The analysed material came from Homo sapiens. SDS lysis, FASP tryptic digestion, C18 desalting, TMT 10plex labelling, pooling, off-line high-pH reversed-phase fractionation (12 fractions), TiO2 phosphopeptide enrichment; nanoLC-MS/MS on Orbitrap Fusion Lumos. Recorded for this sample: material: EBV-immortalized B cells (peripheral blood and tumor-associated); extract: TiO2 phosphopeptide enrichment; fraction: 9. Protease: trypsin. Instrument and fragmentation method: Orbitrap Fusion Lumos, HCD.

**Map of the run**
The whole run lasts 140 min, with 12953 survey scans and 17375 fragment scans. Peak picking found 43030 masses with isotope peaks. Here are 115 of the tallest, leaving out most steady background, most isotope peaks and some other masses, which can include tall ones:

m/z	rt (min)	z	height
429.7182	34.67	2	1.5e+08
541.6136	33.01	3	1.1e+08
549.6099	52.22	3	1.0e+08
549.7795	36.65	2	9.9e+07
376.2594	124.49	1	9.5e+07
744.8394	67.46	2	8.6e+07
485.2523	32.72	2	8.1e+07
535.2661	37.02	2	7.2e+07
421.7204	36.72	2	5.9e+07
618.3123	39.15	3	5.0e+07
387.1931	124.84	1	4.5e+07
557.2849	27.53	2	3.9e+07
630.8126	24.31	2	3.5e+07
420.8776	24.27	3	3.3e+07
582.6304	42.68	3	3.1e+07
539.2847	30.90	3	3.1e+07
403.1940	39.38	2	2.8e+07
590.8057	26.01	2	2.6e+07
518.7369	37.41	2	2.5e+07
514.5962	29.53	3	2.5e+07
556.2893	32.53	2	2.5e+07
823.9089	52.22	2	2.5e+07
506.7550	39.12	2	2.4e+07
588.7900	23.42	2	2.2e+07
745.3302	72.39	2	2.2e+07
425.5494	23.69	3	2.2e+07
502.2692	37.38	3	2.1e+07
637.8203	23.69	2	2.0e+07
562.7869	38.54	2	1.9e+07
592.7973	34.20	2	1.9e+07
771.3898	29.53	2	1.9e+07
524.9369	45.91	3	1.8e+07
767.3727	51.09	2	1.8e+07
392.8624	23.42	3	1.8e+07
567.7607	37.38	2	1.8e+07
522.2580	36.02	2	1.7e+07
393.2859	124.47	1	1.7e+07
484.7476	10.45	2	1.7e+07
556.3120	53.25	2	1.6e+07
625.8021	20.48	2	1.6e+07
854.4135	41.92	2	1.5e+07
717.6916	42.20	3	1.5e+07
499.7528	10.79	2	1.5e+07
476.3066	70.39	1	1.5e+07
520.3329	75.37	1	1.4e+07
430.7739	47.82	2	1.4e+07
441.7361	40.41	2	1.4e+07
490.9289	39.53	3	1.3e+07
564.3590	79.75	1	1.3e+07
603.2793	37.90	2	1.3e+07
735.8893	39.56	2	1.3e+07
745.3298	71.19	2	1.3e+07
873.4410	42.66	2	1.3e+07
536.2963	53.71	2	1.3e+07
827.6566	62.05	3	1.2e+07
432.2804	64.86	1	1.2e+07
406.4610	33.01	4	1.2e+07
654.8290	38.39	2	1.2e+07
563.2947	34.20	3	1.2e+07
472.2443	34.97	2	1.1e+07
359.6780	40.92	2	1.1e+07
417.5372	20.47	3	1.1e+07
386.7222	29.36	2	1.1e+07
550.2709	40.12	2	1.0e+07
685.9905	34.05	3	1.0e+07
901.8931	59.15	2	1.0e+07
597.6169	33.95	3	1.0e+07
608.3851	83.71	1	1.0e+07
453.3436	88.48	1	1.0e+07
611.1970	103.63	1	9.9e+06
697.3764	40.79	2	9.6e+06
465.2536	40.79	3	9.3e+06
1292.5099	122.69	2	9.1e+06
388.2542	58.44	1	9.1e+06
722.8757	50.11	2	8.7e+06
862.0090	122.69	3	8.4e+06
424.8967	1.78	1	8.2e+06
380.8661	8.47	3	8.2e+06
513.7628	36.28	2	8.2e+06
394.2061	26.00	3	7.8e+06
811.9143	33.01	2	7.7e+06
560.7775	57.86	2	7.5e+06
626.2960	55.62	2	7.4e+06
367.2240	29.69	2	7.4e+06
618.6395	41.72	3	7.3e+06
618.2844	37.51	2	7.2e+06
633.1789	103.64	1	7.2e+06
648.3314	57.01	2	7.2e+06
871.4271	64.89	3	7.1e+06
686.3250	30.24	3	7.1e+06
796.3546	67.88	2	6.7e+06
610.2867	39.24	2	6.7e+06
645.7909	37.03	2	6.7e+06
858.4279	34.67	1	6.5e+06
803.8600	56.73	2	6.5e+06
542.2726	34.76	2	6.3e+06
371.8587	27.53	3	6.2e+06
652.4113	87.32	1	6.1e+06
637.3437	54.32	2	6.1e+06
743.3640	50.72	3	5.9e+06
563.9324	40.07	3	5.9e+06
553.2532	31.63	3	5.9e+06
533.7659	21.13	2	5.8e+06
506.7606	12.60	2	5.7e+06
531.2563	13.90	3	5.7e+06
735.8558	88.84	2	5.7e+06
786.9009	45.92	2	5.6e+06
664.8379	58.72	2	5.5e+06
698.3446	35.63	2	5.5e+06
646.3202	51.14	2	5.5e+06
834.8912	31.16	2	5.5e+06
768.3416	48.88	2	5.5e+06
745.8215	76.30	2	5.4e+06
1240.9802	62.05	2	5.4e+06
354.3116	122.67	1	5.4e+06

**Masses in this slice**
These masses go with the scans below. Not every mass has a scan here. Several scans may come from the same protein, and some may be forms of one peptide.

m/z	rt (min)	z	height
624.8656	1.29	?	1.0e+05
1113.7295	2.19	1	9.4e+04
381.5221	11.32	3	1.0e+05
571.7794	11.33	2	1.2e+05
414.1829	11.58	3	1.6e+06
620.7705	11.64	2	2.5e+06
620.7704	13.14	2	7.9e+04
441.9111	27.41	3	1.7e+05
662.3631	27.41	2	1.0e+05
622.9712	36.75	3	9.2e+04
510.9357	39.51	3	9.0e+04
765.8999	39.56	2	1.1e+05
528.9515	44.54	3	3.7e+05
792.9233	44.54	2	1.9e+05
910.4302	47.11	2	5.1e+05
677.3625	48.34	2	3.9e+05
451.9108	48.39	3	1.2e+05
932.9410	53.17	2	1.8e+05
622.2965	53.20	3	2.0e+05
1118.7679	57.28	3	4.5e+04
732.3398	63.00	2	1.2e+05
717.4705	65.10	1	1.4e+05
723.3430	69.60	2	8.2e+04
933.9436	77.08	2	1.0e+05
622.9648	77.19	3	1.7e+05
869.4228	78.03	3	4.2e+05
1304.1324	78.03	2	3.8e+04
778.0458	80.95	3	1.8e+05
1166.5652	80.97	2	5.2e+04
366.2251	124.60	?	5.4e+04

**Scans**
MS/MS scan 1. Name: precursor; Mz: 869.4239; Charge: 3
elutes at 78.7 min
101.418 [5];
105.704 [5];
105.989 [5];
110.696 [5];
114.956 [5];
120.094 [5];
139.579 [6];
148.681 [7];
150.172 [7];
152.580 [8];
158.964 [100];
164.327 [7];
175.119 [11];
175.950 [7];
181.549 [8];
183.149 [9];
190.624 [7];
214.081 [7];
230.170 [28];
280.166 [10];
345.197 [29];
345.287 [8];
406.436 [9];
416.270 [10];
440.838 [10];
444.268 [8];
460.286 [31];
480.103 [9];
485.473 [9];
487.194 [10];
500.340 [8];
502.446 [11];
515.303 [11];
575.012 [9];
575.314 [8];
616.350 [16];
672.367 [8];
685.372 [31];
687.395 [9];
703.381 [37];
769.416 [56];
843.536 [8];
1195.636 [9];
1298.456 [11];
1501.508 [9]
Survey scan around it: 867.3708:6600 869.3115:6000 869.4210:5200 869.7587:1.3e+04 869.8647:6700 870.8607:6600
Candidate sequences:
1. [+229.1629]-DVATSPIS[+79.9663]PTENNTTPPDALTR	0.50
2. [+229.1629]-DVATSPISPTENNTT[+79.9663]PPDALTR	0.30
3. [+229.1629]-DVATSPISPTENNT[+79.9663]TPPDALTR	0.05
The peaks do not settle the modification site.
Protein: Serine/threonine-protein kinase PAK 1 (PAK1, Q13153)
What each peak is (best match): {"y1": 175.119, "y4": 460.286, "y5": 575.314, "y6": 672.367, "y7": 769.416, "b1": 345.197, "b2": 444.268, "b3": 515.303, "b4": 616.350, "b5": 703.381, "b5-18": 685.372, "a2": 416.270, "cleaved tag": 230.170}

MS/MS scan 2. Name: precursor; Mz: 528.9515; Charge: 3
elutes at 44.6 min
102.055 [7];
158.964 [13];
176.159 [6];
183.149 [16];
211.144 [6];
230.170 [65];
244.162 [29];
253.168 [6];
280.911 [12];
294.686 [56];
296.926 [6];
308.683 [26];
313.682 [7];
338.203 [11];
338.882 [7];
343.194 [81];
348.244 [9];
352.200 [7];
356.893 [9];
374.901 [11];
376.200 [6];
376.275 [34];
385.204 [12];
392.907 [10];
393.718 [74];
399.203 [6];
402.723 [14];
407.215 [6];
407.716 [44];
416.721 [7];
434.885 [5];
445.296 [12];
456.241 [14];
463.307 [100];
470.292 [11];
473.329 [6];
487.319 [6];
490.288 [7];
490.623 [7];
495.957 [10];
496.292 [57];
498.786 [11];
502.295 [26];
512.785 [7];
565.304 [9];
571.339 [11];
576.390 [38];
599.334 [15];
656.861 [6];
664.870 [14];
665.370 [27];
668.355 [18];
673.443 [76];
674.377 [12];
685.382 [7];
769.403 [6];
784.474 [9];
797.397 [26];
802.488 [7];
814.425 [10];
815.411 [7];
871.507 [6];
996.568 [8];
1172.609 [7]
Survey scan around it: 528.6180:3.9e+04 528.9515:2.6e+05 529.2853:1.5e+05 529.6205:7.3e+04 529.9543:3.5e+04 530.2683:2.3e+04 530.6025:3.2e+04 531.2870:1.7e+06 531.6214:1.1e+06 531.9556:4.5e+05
Candidate sequences:
1. [+229.1629]-TRES[+79.9663]EPLSK[+229.1629]	0.99
Protein: Monocarboxylate transporter 2 (SLC16A7, O60669)
What each peak is: {"y1": 376.275, "y2": 463.307, "y3": 576.390, "y4": 673.443, "y5": 802.488, "b2": 487.319, "b2^2": 244.162, "b3^2": 308.683, "y2-18": 445.296, "y5-18": 784.474, "y6-98": 871.507, "b2-17": 470.292, "b3-17": 599.334, "b4-98": 685.382, "b4-98^2": 343.194, "b5-98": 814.425, "b5-98^2": 407.716, "b6-98^2": 456.241, "b7-98^2": 512.785, "precursor-98^3": 496.292, "internal PL-28": 183.149, "internal PL": 211.144, "imm E": 102.055, "cleaved tag": 230.170}

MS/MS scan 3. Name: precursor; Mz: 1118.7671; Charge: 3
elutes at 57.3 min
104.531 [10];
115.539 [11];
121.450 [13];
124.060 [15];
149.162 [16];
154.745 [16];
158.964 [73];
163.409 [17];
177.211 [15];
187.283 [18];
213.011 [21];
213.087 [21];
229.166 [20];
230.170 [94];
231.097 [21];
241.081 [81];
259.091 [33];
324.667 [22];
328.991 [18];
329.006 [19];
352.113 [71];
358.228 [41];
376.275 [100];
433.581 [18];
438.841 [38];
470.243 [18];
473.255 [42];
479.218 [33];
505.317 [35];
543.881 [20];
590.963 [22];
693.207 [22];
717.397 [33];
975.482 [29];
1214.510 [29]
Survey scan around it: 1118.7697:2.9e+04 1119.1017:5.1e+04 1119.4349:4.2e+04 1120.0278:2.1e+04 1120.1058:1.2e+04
Candidate sequences:
1. [+229.1629]-QDNDT[+79.9663]GNEEQEEEEDDEEEM[+15.9949]EEK[+229.1629]	0.60
Protein: Probable ATP-dependent RNA helicase DDX10 (DDX10, Q13206), if the peptide is right
What each peak is: {"y1": 376.275, "y2": 505.317, "b1": 358.228, "b2": 473.255, "y4-64": 717.397, "y6-64": 975.482, "b9-98": 1214.510, "cleaved tag": 230.170}

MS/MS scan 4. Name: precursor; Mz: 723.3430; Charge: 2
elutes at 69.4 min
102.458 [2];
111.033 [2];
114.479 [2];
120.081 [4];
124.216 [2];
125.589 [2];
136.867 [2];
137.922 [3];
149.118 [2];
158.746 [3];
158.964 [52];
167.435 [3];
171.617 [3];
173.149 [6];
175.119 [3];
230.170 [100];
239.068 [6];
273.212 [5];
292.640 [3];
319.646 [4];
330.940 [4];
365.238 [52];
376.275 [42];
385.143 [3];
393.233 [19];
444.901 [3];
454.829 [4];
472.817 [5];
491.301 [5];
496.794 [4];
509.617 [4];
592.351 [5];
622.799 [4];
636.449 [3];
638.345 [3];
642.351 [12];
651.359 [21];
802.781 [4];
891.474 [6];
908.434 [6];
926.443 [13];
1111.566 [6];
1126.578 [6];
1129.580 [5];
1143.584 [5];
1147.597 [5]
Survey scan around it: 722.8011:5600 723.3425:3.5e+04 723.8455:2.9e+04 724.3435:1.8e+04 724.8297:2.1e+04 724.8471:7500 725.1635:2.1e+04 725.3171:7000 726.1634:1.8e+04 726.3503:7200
Candidate sequences:
1. [+229.1629]-YM[+15.9949]S[+79.9663]FTDK[+229.1629]	0.95
Protein: Serine/threonine-protein kinase PAK 1 (PAK1, Q13153)
What each peak is: {"y1": 376.275, "y2": 491.301, "y3": 592.351, "b1": 393.233, "a1": 365.238, "imm F": 120.081, "cleaved tag": 230.170}

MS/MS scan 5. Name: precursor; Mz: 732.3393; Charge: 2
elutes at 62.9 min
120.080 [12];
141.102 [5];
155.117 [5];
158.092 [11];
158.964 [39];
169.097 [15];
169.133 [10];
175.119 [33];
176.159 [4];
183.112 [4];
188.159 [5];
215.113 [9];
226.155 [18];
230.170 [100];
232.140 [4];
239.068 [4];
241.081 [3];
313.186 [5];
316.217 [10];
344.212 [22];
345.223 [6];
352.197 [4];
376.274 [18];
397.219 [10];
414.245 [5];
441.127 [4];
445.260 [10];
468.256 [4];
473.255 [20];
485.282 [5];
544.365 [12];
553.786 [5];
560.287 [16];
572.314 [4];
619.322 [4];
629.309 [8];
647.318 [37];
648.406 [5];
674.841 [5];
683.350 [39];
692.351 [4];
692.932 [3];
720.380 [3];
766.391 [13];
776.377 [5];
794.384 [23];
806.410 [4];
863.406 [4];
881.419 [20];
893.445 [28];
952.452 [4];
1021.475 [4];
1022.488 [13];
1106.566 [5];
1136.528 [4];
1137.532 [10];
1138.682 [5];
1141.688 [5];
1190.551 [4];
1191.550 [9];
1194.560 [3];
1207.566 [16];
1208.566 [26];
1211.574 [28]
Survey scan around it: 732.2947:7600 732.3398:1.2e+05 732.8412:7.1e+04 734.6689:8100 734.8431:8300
Candidate sequences:
1. [+229.1629]-NESSFSAS[+79.9663]LGR	0.99
Protein: Protein PRRC2B (PRRC2B, Q5JSZ5)
What each peak is: {"y1": 175.119, "y2": 232.140, "y3": 345.223, "b1": 344.212, "b2": 473.255, "b3": 560.287, "b4": 647.318, "b5": 794.384, "b6": 881.419, "b7": 952.452, "y1-17": 158.092, "y2-17": 215.113, "y4-98": 414.245, "y5-98": 485.282, "y6-98": 572.314, "y8-98": 806.410, "y9-98": 893.445, "y10-98": 1022.488, "b4-18": 629.309, "b5-18": 776.377, "b6-18": 863.406, "b8-98": 1021.475, "a1": 316.217, "a2": 445.260, "a4": 619.322, "a5": 766.391, "precursor-98^2": 683.350, "imm F": 120.080, "cleaved tag": 230.170}

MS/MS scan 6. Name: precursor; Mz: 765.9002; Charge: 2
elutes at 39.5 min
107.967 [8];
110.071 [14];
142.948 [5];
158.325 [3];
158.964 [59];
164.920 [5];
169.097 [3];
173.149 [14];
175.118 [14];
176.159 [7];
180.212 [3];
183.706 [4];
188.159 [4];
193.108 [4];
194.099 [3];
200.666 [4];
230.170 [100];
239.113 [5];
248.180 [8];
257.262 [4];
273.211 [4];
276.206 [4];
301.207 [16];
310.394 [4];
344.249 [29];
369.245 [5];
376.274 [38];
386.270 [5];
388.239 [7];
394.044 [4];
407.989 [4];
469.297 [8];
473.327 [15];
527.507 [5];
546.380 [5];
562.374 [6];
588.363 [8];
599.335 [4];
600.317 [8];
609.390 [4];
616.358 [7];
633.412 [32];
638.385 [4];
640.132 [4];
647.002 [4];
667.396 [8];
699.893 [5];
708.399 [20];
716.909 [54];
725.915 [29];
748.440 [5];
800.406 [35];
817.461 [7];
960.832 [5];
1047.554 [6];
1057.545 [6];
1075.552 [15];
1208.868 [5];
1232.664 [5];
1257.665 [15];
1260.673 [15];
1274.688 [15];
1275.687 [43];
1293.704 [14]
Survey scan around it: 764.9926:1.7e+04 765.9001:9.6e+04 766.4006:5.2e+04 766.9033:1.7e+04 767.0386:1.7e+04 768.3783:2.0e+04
Candidate sequences:
1. [+229.1629]-RTES[+79.9663]DSGLK[+229.1629]	0.99
Protein: A-kinase anchor protein 13 (AKAP13, Q12802)
What each peak is: {"y1": 376.274, "y3": 546.380, "y4": 633.412, "y5": 748.440, "b1": 386.270, "b3": 616.358, "y6-98": 817.461, "y8-98": 1047.554, "b3-17": 599.335, "b5-98": 800.406, "b8-98": 1057.545, "a3": 588.363, "precursor-98^2": 716.909, "cleaved tag": 230.170}

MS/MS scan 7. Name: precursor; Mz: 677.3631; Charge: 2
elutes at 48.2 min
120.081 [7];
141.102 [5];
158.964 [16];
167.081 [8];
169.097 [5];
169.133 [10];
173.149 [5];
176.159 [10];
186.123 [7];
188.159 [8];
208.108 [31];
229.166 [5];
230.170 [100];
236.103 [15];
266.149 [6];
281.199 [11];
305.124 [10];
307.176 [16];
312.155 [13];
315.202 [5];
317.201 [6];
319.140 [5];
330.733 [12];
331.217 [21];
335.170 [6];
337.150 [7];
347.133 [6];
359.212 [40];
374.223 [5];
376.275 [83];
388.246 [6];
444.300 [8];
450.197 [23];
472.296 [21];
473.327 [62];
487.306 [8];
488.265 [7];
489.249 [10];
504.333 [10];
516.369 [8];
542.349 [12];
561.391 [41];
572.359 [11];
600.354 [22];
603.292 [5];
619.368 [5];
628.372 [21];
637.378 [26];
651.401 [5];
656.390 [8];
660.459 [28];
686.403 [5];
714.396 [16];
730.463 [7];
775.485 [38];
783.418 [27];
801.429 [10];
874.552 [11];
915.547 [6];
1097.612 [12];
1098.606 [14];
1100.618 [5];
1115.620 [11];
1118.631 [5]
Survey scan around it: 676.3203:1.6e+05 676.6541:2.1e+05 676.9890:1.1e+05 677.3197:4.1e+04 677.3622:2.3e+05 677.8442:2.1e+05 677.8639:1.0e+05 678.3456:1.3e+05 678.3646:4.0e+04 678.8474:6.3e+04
Candidate sequences:
1. [+229.1629]-ELQNS[+79.9663]PK[+229.1629]	0.99
Protein: Pleckstrin homology domain-containing family G member 1 (PLEKHG1, Q9ULL1)
What each peak is: {"y1": 376.275, "y2": 473.327, "b1": 359.212, "b2": 472.296, "b3": 600.354, "b4": 714.396, "y3-98": 542.349, "y4-98": 656.390, "y6-18^2": 489.249, "b5-98": 783.418, "a1": 331.217, "a2": 444.300, "a3": 572.359, "a4": 686.403, "precursor-98^2": 628.372, "cleaved tag": 230.170}

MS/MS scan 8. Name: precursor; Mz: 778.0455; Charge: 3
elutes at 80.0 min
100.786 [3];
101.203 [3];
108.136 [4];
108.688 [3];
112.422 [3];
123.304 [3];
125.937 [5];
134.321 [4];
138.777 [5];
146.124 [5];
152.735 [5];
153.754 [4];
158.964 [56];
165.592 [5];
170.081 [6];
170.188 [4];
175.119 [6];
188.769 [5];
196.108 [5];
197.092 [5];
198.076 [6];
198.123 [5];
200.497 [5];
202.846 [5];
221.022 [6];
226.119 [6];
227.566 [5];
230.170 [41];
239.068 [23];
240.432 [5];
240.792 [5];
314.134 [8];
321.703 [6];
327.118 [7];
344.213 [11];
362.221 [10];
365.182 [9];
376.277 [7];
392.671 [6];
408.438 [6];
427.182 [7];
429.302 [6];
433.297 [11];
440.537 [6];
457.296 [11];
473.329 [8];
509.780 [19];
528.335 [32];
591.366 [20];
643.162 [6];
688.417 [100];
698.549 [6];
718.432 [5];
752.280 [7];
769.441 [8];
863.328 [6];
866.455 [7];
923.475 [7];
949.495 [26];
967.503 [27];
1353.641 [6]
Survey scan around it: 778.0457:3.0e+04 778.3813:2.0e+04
Candidate sequences:
1. [+229.1629]-NLATS[+79.9663]ADT[+79.9663]PPSTVPGTGK[+229.1629]	0.35
2. [+229.1629]-NLAT[+79.9663]SADT[+79.9663]PPSTVPGTGK[+229.1629]	0.30
3. [+229.1629]-NLATSADT[+79.9663]PPS[+79.9663]TVPGTGK[+229.1629]	0.05
The peaks do not settle the modification site.
Protein: Serine/threonine-protein kinase SMG1 (SMG1, Q96Q15), if the peptide is right
What each peak is (best match): {"y1": 376.277, "y2": 433.297, "y4": 591.366, "y5": 688.417, "b1": 344.213, "b2": 457.296, "b3": 528.335, "b6-98": 769.441, "a2": 429.302, "cleaved tag": 230.170}

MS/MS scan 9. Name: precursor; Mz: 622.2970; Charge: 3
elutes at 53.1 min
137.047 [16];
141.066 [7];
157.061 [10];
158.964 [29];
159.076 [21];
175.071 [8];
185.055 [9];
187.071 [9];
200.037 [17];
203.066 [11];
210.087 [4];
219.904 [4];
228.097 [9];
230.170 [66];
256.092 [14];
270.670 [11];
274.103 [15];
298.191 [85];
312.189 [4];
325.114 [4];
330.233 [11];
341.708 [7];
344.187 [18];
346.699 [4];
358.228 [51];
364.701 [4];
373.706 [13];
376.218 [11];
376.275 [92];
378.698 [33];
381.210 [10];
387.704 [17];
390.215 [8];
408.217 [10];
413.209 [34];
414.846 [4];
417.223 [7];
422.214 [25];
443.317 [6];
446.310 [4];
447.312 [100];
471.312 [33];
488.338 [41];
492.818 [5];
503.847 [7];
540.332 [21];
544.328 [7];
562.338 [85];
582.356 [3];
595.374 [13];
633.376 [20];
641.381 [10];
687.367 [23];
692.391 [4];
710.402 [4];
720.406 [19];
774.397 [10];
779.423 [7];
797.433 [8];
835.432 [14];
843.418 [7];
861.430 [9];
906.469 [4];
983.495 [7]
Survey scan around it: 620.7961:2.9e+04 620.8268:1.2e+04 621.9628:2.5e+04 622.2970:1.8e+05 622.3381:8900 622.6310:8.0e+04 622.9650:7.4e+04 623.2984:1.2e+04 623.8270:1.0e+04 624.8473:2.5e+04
Candidate sequences:
1. [+229.1629]-QLS[+79.9663]M[+15.9949]SSADSADAK[+229.1629]	0.99
Protein: Protein PRRC2B (PRRC2B, Q5JSZ5)
What each peak is: {"y1": 376.275, "y2": 447.312, "y3": 562.338, "y4": 633.376, "y5": 720.406, "y6": 835.432, "y7": 906.469, "b1": 358.228, "b2": 471.312, "y3-18": 544.328, "b3-98": 540.332, "b4-98": 687.367, "b5-98": 774.397, "b6-98": 861.430, "a1": 330.233, "a2": 443.317, "internal SA-18": 141.066, "internal SS-18": 157.061, "internal SA": 159.076, "internal SS": 175.071, "internal DS-18": 185.055, "internal AD": 187.071, "internal DS": 203.066, "internal SAD-18": 256.092, "internal SAD": 274.103, "cleaved tag": 230.170}

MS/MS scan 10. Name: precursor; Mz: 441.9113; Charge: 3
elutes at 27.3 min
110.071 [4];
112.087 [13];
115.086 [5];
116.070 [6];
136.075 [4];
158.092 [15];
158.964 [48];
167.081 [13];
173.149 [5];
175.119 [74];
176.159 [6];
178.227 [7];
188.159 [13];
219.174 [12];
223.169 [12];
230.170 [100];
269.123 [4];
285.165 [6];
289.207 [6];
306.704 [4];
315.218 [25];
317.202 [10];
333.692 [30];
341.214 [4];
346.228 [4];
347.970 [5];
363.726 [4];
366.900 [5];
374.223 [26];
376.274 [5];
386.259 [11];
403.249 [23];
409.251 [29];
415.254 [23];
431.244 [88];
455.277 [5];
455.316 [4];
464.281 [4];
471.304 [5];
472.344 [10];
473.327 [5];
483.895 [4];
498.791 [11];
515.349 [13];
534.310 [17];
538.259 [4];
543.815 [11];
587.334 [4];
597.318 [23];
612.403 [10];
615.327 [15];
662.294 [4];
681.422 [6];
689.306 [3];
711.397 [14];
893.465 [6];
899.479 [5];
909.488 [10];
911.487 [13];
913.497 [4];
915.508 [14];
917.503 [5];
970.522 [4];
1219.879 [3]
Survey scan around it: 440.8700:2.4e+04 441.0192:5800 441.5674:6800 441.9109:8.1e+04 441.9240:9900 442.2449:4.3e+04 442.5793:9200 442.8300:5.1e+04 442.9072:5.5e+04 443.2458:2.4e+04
Candidate sequences:
1. [+229.1629]-SGGPS[+79.9663]PK[+229.1629]R	0.95
Protein: RNA binding motif protein, X-linked-like-1 (RBMXL1, Q96E39)
What each peak is: {"y1": 175.119, "y3^2": 315.218, "b1": 317.202, "b2": 374.223, "b3": 431.244, "y1-17": 158.092, "y2-17": 515.349, "y3-17": 612.403, "y3-17^2": 306.704, "y7-98^2": 455.277, "b5-98": 597.318, "a1": 289.207, "a2": 346.228, "a3": 403.249, "precursor-98^3": 409.251, "internal PK[+229.1629]": 455.316, "imm R-17": 112.087, "cleaved tag": 230.170}

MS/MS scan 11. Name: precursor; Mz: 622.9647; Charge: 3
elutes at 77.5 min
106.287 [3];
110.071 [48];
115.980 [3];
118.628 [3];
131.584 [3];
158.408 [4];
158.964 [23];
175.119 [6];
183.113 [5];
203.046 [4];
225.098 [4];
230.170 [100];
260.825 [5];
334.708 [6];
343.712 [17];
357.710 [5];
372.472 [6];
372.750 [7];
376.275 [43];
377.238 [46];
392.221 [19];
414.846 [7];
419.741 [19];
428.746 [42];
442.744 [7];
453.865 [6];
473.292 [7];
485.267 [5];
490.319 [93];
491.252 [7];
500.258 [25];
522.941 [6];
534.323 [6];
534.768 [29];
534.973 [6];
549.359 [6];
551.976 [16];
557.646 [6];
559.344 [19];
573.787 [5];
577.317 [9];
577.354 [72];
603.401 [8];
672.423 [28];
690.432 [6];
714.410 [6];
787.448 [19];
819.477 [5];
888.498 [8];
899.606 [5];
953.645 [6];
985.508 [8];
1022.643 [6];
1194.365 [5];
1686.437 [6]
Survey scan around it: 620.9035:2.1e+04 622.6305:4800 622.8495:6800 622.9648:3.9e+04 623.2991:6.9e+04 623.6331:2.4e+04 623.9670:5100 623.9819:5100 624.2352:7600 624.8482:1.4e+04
Candidate sequences:
1. [+229.1629]-FLSHS[+79.9663]TDS[+79.9663]LNK[+229.1629]	0.99
Protein: A-kinase anchor protein 13 (AKAP13, Q12802)
What each peak is: {"y1": 376.275, "y3": 603.401, "b1": 377.238, "b2": 490.319, "b3": 577.354, "b4": 714.410, "b4^2": 357.710, "y2-17": 473.292, "y4-98": 672.423, "y5-98": 787.448, "y6-98": 888.498, "b3-18": 559.344, "b5-98^2": 392.221, "b6-98^2": 442.744, "b7-98^2": 500.258, "a3": 549.359, "internal SH": 225.098, "imm H": 110.071, "cleaved tag": 230.170}

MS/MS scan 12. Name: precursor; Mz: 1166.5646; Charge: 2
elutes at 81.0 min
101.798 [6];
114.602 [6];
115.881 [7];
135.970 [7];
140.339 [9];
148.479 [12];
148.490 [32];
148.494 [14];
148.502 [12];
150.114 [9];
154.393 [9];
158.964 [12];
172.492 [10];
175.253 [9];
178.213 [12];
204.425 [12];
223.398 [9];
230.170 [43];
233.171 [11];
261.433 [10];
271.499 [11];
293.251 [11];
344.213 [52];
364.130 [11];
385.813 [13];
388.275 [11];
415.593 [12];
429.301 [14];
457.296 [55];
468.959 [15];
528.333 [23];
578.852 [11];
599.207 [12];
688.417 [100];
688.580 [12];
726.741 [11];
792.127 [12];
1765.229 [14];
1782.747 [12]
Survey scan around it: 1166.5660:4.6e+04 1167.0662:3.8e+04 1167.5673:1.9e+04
Candidate sequences:
1. [+229.1629]-NLATS[+79.9663]ADT[+79.9663]PPSTVPGTGK[+229.1629]	0.15
2. [+229.1629]-NLAT[+79.9663]SADT[+79.9663]PPSTVPGTGK[+229.1629]	0.10
3. [+229.1629]-NLATSADT[+79.9663]PPS[+79.9663]TVPGTGK[+229.1629]	0.05
4. [+229.1629]-NLAT[+79.9663]S[+79.9663]ADTPPSTVPGTGK[+229.1629]	0.05
The peaks do not settle the modification site.
Protein: Serine/threonine-protein kinase SMG1 (SMG1, Q96Q15), if the peptide is right
What each peak is (best match): {"y5": 688.417, "b1": 344.213, "b2": 457.296, "b3": 528.333, "a2": 429.301, "cleaved tag": 230.170}

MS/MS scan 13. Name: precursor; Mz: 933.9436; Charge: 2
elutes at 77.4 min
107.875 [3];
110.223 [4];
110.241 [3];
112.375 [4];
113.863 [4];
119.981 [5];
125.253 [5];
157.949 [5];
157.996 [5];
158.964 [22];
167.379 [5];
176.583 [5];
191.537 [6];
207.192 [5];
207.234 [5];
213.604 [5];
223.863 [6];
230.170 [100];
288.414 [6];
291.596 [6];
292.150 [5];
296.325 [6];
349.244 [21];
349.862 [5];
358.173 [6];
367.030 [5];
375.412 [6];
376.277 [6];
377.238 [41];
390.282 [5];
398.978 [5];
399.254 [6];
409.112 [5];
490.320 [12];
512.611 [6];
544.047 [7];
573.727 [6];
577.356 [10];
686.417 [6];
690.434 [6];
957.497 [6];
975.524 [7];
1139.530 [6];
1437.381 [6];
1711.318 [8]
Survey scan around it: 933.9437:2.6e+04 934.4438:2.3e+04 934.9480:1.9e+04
The same neutral mass as scan 11, in a different charge state and at about the same time. A modification may sit on another residue here, which would move the fragments between the two sites. Shared peaks include scan 11's b1, b2, b3 and y1.
Candidate sequences:
1. [+229.1629]-FLSHS[+79.9663]T[+79.9663]DSLNK[+229.1629]	0.50
2. [+229.1629]-FLS[+79.9663]HST[+79.9663]DSLNK[+229.1629]	0.20
3. [+229.1629]-FLS[+79.9663]HS[+79.9663]TDSLNK[+229.1629]	0.20
The peaks do not settle the modification site.
Protein: A-kinase anchor protein 13 (AKAP13, Q12802)
What each peak is (best match): {"y1": 376.277, "y4": 690.434, "b1": 377.238, "b2": 490.320, "b3": 577.356, "a1": 349.244, "cleaved tag": 230.170}

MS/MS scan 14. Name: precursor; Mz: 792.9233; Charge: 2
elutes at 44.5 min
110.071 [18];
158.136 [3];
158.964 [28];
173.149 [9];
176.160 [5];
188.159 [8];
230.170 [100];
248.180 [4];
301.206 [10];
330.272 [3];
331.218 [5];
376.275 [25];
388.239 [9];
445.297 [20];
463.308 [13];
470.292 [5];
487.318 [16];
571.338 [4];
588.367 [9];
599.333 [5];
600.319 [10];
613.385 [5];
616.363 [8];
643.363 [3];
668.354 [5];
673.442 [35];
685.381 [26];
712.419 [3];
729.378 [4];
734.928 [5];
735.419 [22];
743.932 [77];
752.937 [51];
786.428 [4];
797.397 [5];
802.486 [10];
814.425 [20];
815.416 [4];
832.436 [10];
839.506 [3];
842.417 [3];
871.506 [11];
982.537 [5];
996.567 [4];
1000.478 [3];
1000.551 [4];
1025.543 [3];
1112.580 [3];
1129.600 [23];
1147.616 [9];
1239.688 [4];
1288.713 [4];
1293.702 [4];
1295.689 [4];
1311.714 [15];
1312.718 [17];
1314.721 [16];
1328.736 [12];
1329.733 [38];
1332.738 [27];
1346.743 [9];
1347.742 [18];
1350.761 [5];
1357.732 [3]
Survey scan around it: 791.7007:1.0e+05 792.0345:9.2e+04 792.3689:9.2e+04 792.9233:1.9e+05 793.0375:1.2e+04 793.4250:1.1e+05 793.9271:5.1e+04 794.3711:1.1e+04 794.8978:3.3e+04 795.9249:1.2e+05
The same neutral mass as scan 2, in a different charge state and at about the same time. Recurring here: that scan's b2, y1, y2, y4 and y5.
Candidate sequences:
1. [+229.1629]-TRES[+79.9663]EPLSK[+229.1629]	0.99
Protein: Monocarboxylate transporter 2 (SLC16A7, O60669)
What each peak is: {"y1": 376.275, "y2": 463.308, "y4": 673.442, "y5": 802.486, "b1": 331.218, "b2": 487.318, "b3": 616.363, "y2-18": 445.297, "y6-98": 871.506, "y7-98": 1000.551, "b2-17": 470.292, "b3-17": 599.333, "b4-98": 685.381, "b5-98": 814.425, "a3": 588.367, "precursor-98^2": 743.932, "cleaved tag": 230.170}

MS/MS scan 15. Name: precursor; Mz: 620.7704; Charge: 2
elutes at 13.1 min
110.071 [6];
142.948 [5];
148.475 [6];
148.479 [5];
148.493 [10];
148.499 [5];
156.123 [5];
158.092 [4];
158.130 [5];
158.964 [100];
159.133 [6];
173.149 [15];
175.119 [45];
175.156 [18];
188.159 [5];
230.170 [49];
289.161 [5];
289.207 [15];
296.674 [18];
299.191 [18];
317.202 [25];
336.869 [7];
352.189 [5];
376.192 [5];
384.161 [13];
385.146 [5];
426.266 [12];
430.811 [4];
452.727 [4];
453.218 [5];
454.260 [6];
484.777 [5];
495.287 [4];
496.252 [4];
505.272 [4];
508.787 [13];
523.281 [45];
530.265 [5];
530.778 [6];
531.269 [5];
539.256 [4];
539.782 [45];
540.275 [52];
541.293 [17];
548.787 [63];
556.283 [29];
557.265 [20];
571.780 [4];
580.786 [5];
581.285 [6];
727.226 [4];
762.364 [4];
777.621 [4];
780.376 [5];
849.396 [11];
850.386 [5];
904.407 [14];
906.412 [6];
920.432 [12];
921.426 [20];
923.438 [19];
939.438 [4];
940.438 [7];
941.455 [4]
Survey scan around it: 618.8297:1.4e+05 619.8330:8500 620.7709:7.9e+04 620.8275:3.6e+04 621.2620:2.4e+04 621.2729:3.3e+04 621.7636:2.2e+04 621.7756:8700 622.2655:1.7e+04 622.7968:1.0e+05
Candidate sequences:
1. [+229.1629]-SHS[+79.9663]PM[+15.9949]SNR	0.80
2. [+229.1629]-SHSPM[+15.9949]S[+79.9663]NR	0.20
The peaks do not settle the modification site.
Protein: Transformer-2 protein homolog alpha (TRA2A, Q13595)
What each peak is (best match): {"y1": 175.119, "y2": 289.161, "y3": 376.192, "b1": 317.202, "b2": 454.260, "y1-17": 158.092, "y5-64": 556.283, "b3-98": 523.281, "a1": 289.207, "a2": 426.266, "precursor-98^2": 571.780, "imm H": 110.071, "cleaved tag": 230.170}

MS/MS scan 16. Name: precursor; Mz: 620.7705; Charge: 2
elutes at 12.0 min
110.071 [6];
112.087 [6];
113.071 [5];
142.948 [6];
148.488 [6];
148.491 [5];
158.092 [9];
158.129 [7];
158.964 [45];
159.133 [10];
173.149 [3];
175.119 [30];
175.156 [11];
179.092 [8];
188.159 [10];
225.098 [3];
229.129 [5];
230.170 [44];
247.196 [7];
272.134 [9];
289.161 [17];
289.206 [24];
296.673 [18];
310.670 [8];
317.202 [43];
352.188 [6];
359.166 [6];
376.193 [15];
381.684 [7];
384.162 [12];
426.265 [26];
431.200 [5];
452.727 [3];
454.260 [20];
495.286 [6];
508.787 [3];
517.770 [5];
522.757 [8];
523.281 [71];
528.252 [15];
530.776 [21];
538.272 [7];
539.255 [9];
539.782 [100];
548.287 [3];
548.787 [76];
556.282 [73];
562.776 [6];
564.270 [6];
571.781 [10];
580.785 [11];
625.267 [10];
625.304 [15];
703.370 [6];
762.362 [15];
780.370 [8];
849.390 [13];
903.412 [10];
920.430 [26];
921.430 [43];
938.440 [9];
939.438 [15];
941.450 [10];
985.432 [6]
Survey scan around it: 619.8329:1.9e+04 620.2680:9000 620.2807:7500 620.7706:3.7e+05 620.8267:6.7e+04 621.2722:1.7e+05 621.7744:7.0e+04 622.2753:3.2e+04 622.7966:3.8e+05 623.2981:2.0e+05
Candidate sequences:
1. [+229.1629]-SHS[+79.9663]PM[+15.9949]SNR	0.99
Protein: Transformer-2 protein homolog alpha (TRA2A, Q13595)
What each peak is: {"y1": 175.119, "y2": 289.161, "y3": 376.193, "b1": 317.202, "b2": 454.260, "y1-17": 158.092, "y2-17": 272.134, "y3-17": 359.166, "y5-64": 556.282, "b3-98": 523.281, "b4-98^2": 310.670, "a1": 289.206, "a2": 426.265, "precursor-98^2": 571.781, "imm H": 110.071, "imm R-17": 112.087, "cleaved tag": 230.170}

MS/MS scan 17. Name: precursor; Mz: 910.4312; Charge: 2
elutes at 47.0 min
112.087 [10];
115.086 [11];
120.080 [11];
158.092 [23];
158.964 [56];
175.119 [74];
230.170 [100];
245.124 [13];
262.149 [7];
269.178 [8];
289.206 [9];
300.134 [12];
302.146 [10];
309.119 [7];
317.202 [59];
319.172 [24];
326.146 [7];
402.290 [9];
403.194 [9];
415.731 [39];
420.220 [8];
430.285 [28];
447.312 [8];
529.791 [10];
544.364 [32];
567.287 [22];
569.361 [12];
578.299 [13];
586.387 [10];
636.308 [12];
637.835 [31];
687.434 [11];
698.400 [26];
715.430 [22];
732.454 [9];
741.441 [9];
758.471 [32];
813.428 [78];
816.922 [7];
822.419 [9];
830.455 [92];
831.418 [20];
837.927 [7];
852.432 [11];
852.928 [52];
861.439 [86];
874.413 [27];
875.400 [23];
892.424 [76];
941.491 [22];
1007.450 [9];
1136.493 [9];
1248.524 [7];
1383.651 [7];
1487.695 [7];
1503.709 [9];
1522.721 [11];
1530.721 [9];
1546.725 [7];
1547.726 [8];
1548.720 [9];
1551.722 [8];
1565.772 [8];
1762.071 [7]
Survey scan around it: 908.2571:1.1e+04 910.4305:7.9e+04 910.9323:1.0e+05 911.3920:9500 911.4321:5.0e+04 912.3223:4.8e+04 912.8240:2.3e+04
Candidate sequences:
1. [+229.1629]-SLREDQQS[+79.9663]FTGSR	0.99
Protein: Linker for activation of T-cells family member 2 (LAT2, Q9GZY6)
What each peak is: {"y1": 175.119, "y2": 262.149, "y3": 319.172, "y4": 420.220, "y5": 567.287, "b1": 317.202, "b2": 430.285, "b3": 586.387, "b4": 715.430, "b5": 830.455, "y1-17": 158.092, "y2-17": 245.124, "y3-17": 302.146, "y4-17": 403.194, "y6-98": 636.308, "y8-98": 892.424, "y9-98": 1007.450, "y10-98": 1136.493, "b3-17": 569.361, "b4-17": 698.400, "b5-17": 813.428, "b6-17": 941.491, "b8-98^2": 578.299, "a1": 289.206, "a2": 402.290, "a4": 687.434, "precursor-98^2": 861.439, "imm R-17": 112.087, "imm F": 120.080, "cleaved tag": 230.170}

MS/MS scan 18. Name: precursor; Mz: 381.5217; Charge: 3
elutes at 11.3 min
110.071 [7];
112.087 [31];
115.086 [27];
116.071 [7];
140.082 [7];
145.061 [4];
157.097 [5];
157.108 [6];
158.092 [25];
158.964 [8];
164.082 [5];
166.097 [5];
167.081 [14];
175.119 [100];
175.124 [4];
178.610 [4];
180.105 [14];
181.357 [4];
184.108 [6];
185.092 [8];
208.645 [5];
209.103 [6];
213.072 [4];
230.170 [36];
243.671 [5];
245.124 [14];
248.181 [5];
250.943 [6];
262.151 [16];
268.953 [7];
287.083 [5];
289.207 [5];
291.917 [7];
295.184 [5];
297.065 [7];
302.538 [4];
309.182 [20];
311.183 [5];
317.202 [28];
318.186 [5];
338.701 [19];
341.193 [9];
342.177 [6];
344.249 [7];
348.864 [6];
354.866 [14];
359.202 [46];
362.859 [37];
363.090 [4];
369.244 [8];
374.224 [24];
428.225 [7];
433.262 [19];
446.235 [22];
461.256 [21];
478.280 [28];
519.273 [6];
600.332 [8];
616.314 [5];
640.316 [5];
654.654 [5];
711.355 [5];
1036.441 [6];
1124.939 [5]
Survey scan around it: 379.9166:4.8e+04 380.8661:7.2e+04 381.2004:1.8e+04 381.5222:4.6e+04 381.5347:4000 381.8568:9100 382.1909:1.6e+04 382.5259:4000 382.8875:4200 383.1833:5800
Candidate sequences:
1. [+229.1629]-SGSRS[+79.9663]PSR	0.98
Protein: Transformer-2 protein homolog alpha (TRA2A, Q13595) (or a close relative)
What each peak is: {"y1": 175.119, "y2": 262.151, "y3": 359.202, "y3^2": 180.105, "b1": 317.202, "b2": 374.224, "b3": 461.256, "b4^2": 309.182, "y1-18": 157.108, "y1-17": 158.092, "y2-17": 245.124, "y3-18": 341.193, "y3-17": 342.177, "y4-98": 428.225, "b4-17": 600.332, "a1": 289.207, "a3": 433.262, "precursor-98^3": 348.864, "internal GS": 145.061, "internal PS-28": 157.097, "internal PS-18": 167.081, "internal PS": 185.092, "imm R-17": 112.087, "cleaved tag": 230.170}

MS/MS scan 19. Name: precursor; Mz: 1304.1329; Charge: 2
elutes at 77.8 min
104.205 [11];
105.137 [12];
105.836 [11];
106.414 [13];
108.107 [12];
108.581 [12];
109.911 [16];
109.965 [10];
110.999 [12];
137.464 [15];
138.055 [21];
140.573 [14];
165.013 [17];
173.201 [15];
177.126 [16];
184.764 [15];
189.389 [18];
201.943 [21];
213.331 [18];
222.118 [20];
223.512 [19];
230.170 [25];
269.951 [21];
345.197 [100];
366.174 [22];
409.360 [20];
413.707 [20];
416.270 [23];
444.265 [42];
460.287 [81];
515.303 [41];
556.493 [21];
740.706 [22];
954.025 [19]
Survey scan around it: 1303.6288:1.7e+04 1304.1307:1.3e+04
Candidate sequences:
1. [+229.1629]-DVATS[+79.9663]PISPTENNTTPPDALTR selected as M+1	0.40
2. [+229.1629]-DVATSPIS[+79.9663]PTENNTTPPDALTR selected as M+1	0.05
3. [+229.1629]-DVAT[+79.9663]SPISPTENNTTPPDALTR selected as M+1	0.05
The peaks do not settle the modification site.
Protein: Serine/threonine-protein kinase PAK 1 (PAK1, Q13153), if the peptide is right
What each peak is (best match): {"y4": 460.287, "b1": 345.197, "b2": 444.265, "b3": 515.303, "a2": 416.270, "cleaved tag": 230.170}

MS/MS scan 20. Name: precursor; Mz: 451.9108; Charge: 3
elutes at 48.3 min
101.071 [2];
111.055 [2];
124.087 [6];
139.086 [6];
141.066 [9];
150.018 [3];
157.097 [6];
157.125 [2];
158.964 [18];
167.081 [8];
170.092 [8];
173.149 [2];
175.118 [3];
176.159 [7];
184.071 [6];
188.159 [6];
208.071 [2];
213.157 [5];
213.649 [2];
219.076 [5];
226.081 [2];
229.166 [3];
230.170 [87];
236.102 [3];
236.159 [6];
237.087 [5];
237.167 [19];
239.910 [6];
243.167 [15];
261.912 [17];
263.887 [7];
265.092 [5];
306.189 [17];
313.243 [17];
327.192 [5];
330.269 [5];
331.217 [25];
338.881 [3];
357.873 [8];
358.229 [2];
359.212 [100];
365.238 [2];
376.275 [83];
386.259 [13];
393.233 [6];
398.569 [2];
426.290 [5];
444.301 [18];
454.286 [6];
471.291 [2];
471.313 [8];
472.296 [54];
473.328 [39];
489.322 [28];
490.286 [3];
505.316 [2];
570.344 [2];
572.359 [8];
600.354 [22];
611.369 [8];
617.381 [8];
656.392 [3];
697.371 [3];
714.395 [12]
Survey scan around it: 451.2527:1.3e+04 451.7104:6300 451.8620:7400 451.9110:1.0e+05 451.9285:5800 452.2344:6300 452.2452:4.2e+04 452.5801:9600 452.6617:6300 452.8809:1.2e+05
The same neutral mass as scan 7, at another charge and at about the same time. Recurring here: scan 7's b1, b2, b3, b4, y1 and y2.
Candidate sequences:
1. [+229.1629]-ELQNS[+79.9663]PK[+229.1629]	0.99
Protein: Pleckstrin homology domain-containing family G member 1 (PLEKHG1, Q9ULL1)
What each peak is: {"y1": 376.275, "y2": 473.328, "y2^2": 237.167, "b1": 359.212, "b2": 472.296, "b3": 600.354, "b4": 714.395, "y4-98": 656.392, "b2-18": 454.286, "b4-17": 697.371, "a1": 331.217, "a2": 444.301, "a3": 572.359, "imm Q": 101.071, "cleaved tag": 230.170}

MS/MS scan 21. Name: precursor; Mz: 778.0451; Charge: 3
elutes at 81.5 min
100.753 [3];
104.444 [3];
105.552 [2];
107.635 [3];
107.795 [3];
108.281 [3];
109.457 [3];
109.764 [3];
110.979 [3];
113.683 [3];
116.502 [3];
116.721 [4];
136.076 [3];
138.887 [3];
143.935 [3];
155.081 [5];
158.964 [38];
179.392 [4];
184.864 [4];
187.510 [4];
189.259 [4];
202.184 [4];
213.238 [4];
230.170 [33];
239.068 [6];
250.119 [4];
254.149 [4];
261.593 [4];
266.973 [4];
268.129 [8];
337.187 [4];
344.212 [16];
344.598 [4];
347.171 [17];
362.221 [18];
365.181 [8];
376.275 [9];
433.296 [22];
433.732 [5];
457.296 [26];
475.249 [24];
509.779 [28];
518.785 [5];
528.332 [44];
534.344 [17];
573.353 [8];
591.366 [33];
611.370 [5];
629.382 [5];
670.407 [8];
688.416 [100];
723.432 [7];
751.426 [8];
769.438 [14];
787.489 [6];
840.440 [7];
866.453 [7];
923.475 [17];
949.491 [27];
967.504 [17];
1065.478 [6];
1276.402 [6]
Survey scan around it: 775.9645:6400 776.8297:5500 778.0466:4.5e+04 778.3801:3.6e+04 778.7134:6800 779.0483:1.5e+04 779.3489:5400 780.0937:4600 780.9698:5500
Candidate sequences:
1. [+229.1629]-NLATS[+79.9663]ADT[+79.9663]PPSTVPGTGK[+229.1629]	0.85
Protein: Serine/threonine-protein kinase SMG1 (SMG1, Q96Q15)
What each peak is: {"y1": 376.275, "y2": 433.296, "y3": 534.344, "y4": 591.366, "y5": 688.416, "y6": 787.489, "b1": 344.212, "b2": 457.296, "b3": 528.332, "b4": 629.382, "y4-18": 573.353, "y5-18": 670.407, "b4-18": 611.370, "b6-98": 769.438, "b8-98": 1065.478, "internal PG": 155.081, "internal VPG": 254.149, "cleaved tag": 230.170}

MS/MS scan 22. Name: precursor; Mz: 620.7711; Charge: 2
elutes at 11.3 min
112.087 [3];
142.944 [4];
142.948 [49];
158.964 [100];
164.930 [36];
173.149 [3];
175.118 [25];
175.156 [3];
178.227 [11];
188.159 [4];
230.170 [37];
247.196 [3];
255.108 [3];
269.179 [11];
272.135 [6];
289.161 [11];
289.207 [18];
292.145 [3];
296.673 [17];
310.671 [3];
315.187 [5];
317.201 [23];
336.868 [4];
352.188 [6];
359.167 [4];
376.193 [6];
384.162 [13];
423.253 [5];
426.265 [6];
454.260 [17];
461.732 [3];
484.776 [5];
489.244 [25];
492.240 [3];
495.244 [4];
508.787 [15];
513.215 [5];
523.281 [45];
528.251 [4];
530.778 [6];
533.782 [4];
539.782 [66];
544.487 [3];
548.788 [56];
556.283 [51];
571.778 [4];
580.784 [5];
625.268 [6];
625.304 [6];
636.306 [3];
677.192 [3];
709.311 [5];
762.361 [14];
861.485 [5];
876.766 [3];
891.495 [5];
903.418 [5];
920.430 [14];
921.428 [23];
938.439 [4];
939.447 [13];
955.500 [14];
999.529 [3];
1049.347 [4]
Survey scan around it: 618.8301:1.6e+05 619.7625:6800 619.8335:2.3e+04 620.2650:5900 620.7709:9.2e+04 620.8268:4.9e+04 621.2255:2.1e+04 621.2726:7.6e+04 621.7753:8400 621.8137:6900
Same precursor as scan 16. Recurring here: scan 16's b1, b2, y1, y2 and y3.
Candidate sequences:
1. [+229.1629]-SHS[+79.9663]PM[+15.9949]SNR	0.99
Protein: Transformer-2 protein homolog alpha (TRA2A, Q13595)
What each peak is: {"y1": 175.118, "y2": 289.161, "y3": 376.193, "b1": 317.201, "b2": 454.260, "y2-17": 272.135, "y3-17": 359.167, "y5-64": 556.283, "b3-98": 523.281, "b4-98^2": 310.671, "a1": 289.207, "a2": 426.265, "precursor-98^2": 571.778, "imm R-17": 112.087, "cleaved tag": 230.170}

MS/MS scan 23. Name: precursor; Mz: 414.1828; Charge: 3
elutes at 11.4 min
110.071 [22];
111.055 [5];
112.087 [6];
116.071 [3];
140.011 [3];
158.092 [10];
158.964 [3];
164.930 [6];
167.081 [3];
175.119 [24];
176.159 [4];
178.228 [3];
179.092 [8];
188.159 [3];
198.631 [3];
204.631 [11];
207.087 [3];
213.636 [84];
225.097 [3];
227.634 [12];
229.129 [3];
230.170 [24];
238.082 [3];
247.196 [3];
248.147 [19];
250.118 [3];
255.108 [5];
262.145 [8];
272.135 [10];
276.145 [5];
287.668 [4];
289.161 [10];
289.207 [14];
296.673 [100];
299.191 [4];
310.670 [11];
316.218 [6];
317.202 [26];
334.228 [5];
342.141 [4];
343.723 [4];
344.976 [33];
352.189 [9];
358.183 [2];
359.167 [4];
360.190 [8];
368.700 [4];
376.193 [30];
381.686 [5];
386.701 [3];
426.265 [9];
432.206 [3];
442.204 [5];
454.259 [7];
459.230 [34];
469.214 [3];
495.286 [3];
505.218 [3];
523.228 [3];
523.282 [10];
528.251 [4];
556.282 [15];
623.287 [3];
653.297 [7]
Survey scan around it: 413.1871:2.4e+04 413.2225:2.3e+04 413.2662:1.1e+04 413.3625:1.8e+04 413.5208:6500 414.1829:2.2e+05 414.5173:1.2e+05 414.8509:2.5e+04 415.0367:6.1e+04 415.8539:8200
The same neutral mass as scan 16, in a different charge state. Recurring here: scan 16's b1, b2, y1, y2 and y3.
Candidate sequences:
1. [+229.1629]-SHS[+79.9663]PM[+15.9949]SNR	0.99
Protein: Transformer-2 protein homolog alpha (TRA2A, Q13595)
What each peak is: {"y1": 175.119, "y2": 289.161, "y3": 376.193, "y4": 523.228, "b1": 317.202, "b2": 454.259, "b2^2": 227.634, "y1-17": 158.092, "y2-17": 272.135, "y3-18": 358.183, "y3-17": 359.167, "y4-64": 459.230, "y4-18": 505.218, "y5-64": 556.282, "b3-98": 523.282, "b3-98^2": 262.145, "b4-98^2": 310.670, "a1": 289.207, "a2": 426.265, "imm H": 110.071, "imm R-17": 112.087, "cleaved tag": 230.170}

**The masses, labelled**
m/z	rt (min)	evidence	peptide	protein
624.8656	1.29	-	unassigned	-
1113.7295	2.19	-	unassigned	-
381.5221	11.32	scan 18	[+229.1629]-SGSRS[+79.9663]PSR	TRA2A (or a close relative)
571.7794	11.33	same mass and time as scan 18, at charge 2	[+229.1629]-SGSRS[+79.9663]PSR	TRA2A (or a close relative)
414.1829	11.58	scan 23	[+229.1629]-SHS[+79.9663]PM[+15.9949]SNR	TRA2A
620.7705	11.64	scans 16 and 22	[+229.1629]-SHS[+79.9663]PM[+15.9949]SNR	TRA2A
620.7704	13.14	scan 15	[+229.1629]-SHS[+79.9663]PM[+15.9949]SNR (site uncertain)	TRA2A
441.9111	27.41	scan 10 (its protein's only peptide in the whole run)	[+229.1629]-SGGPS[+79.9663]PK[+229.1629]R	RBMXL1 (rests on one peptide)
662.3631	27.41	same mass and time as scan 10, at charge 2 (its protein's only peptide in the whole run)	[+229.1629]-SGGPS[+79.9663]PK[+229.1629]R	RBMXL1 (rests on one peptide)
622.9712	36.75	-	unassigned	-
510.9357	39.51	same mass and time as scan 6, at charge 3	[+229.1629]-RTES[+79.9663]DSGLK[+229.1629]	AKAP13
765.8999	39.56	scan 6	[+229.1629]-RTES[+79.9663]DSGLK[+229.1629]	AKAP13
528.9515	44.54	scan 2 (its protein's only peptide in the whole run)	[+229.1629]-TRES[+79.9663]EPLSK[+229.1629]	SLC16A7 (rests on one peptide)
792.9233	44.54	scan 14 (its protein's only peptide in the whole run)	[+229.1629]-TRES[+79.9663]EPLSK[+229.1629]	SLC16A7 (rests on one peptide)
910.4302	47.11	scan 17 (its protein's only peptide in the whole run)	[+229.1629]-SLREDQQS[+79.9663]FTGSR	LAT2 (rests on one peptide)
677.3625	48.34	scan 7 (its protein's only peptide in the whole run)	[+229.1629]-ELQNS[+79.9663]PK[+229.1629]	PLEKHG1 (rests on one peptide)
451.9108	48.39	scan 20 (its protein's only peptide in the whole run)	[+229.1629]-ELQNS[+79.9663]PK[+229.1629]	PLEKHG1 (rests on one peptide)
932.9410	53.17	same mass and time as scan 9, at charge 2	[+229.1629]-QLS[+79.9663]M[+15.9949]SSADSADAK[+229.1629]	PRRC2B
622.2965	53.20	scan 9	[+229.1629]-QLS[+79.9663]M[+15.9949]SSADSADAK[+229.1629]	PRRC2B
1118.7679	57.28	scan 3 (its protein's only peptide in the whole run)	[+229.1629]-QDNDT[+79.9663]GNEEQEEEEDDEEEM[+15.9949]EEK[+229.1629] (uncertain)	DDX10, if the peptide is right (rests on one peptide)
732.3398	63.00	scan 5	[+229.1629]-NESSFSAS[+79.9663]LGR	PRRC2B
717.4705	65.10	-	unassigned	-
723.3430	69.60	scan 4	[+229.1629]-YM[+15.9949]S[+79.9663]FTDK[+229.1629]	PAK1
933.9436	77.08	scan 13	[+229.1629]-FLSHS[+79.9663]T[+79.9663]DSLNK[+229.1629] (site uncertain)	AKAP13
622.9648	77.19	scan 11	[+229.1629]-FLSHS[+79.9663]TDS[+79.9663]LNK[+229.1629]	AKAP13
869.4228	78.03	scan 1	[+229.1629]-DVATSPIS[+79.9663]PTENNTTPPDALTR (site uncertain)	PAK1
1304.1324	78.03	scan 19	[+229.1629]-DVATS[+79.9663]PISPTENNTTPPDALTR selected as M+1 (only a guess)	PAK1, if the peptide is right
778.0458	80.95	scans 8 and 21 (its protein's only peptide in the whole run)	[+229.1629]-NLATS[+79.9663]ADT[+79.9663]PPSTVPGTGK[+229.1629]	SMG1 (rests on one peptide)
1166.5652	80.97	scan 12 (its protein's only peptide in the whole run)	[+229.1629]-NLATS[+79.9663]ADT[+79.9663]PPSTVPGTGK[+229.1629] (only a guess)	SMG1, if the peptide is right (rests on one peptide)
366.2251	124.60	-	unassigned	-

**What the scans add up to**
- Scans 1 and 4: 2 peptides of Serine/threonine-protein kinase PAK 1 (PAK1, Q13153). These scans cover residues 142-148 and 216-237 of its 545 residues. Scan 19 may belong here too.
- Scans 5 and 9: 2 peptides of Protein PRRC2B (PRRC2B, Q5JSZ5). These scans cover residues 414-426 and 776-786 of its 2229 residues.
- Scans 6, 11 and 13: 2 peptides of A-kinase anchor protein 13 (AKAP13, Q12802). These scans cover residues 1925-1935 and 2495-2503 of its 2813 residues.
- Scans 15, 16, 18, 22 and 23: 2 peptides of Transformer-2 protein homolog alpha (TRA2A, Q13595). These scans cover residues 34-41 and 98-105 of its 282 residues. 1 of the peptides could also come from a close relative.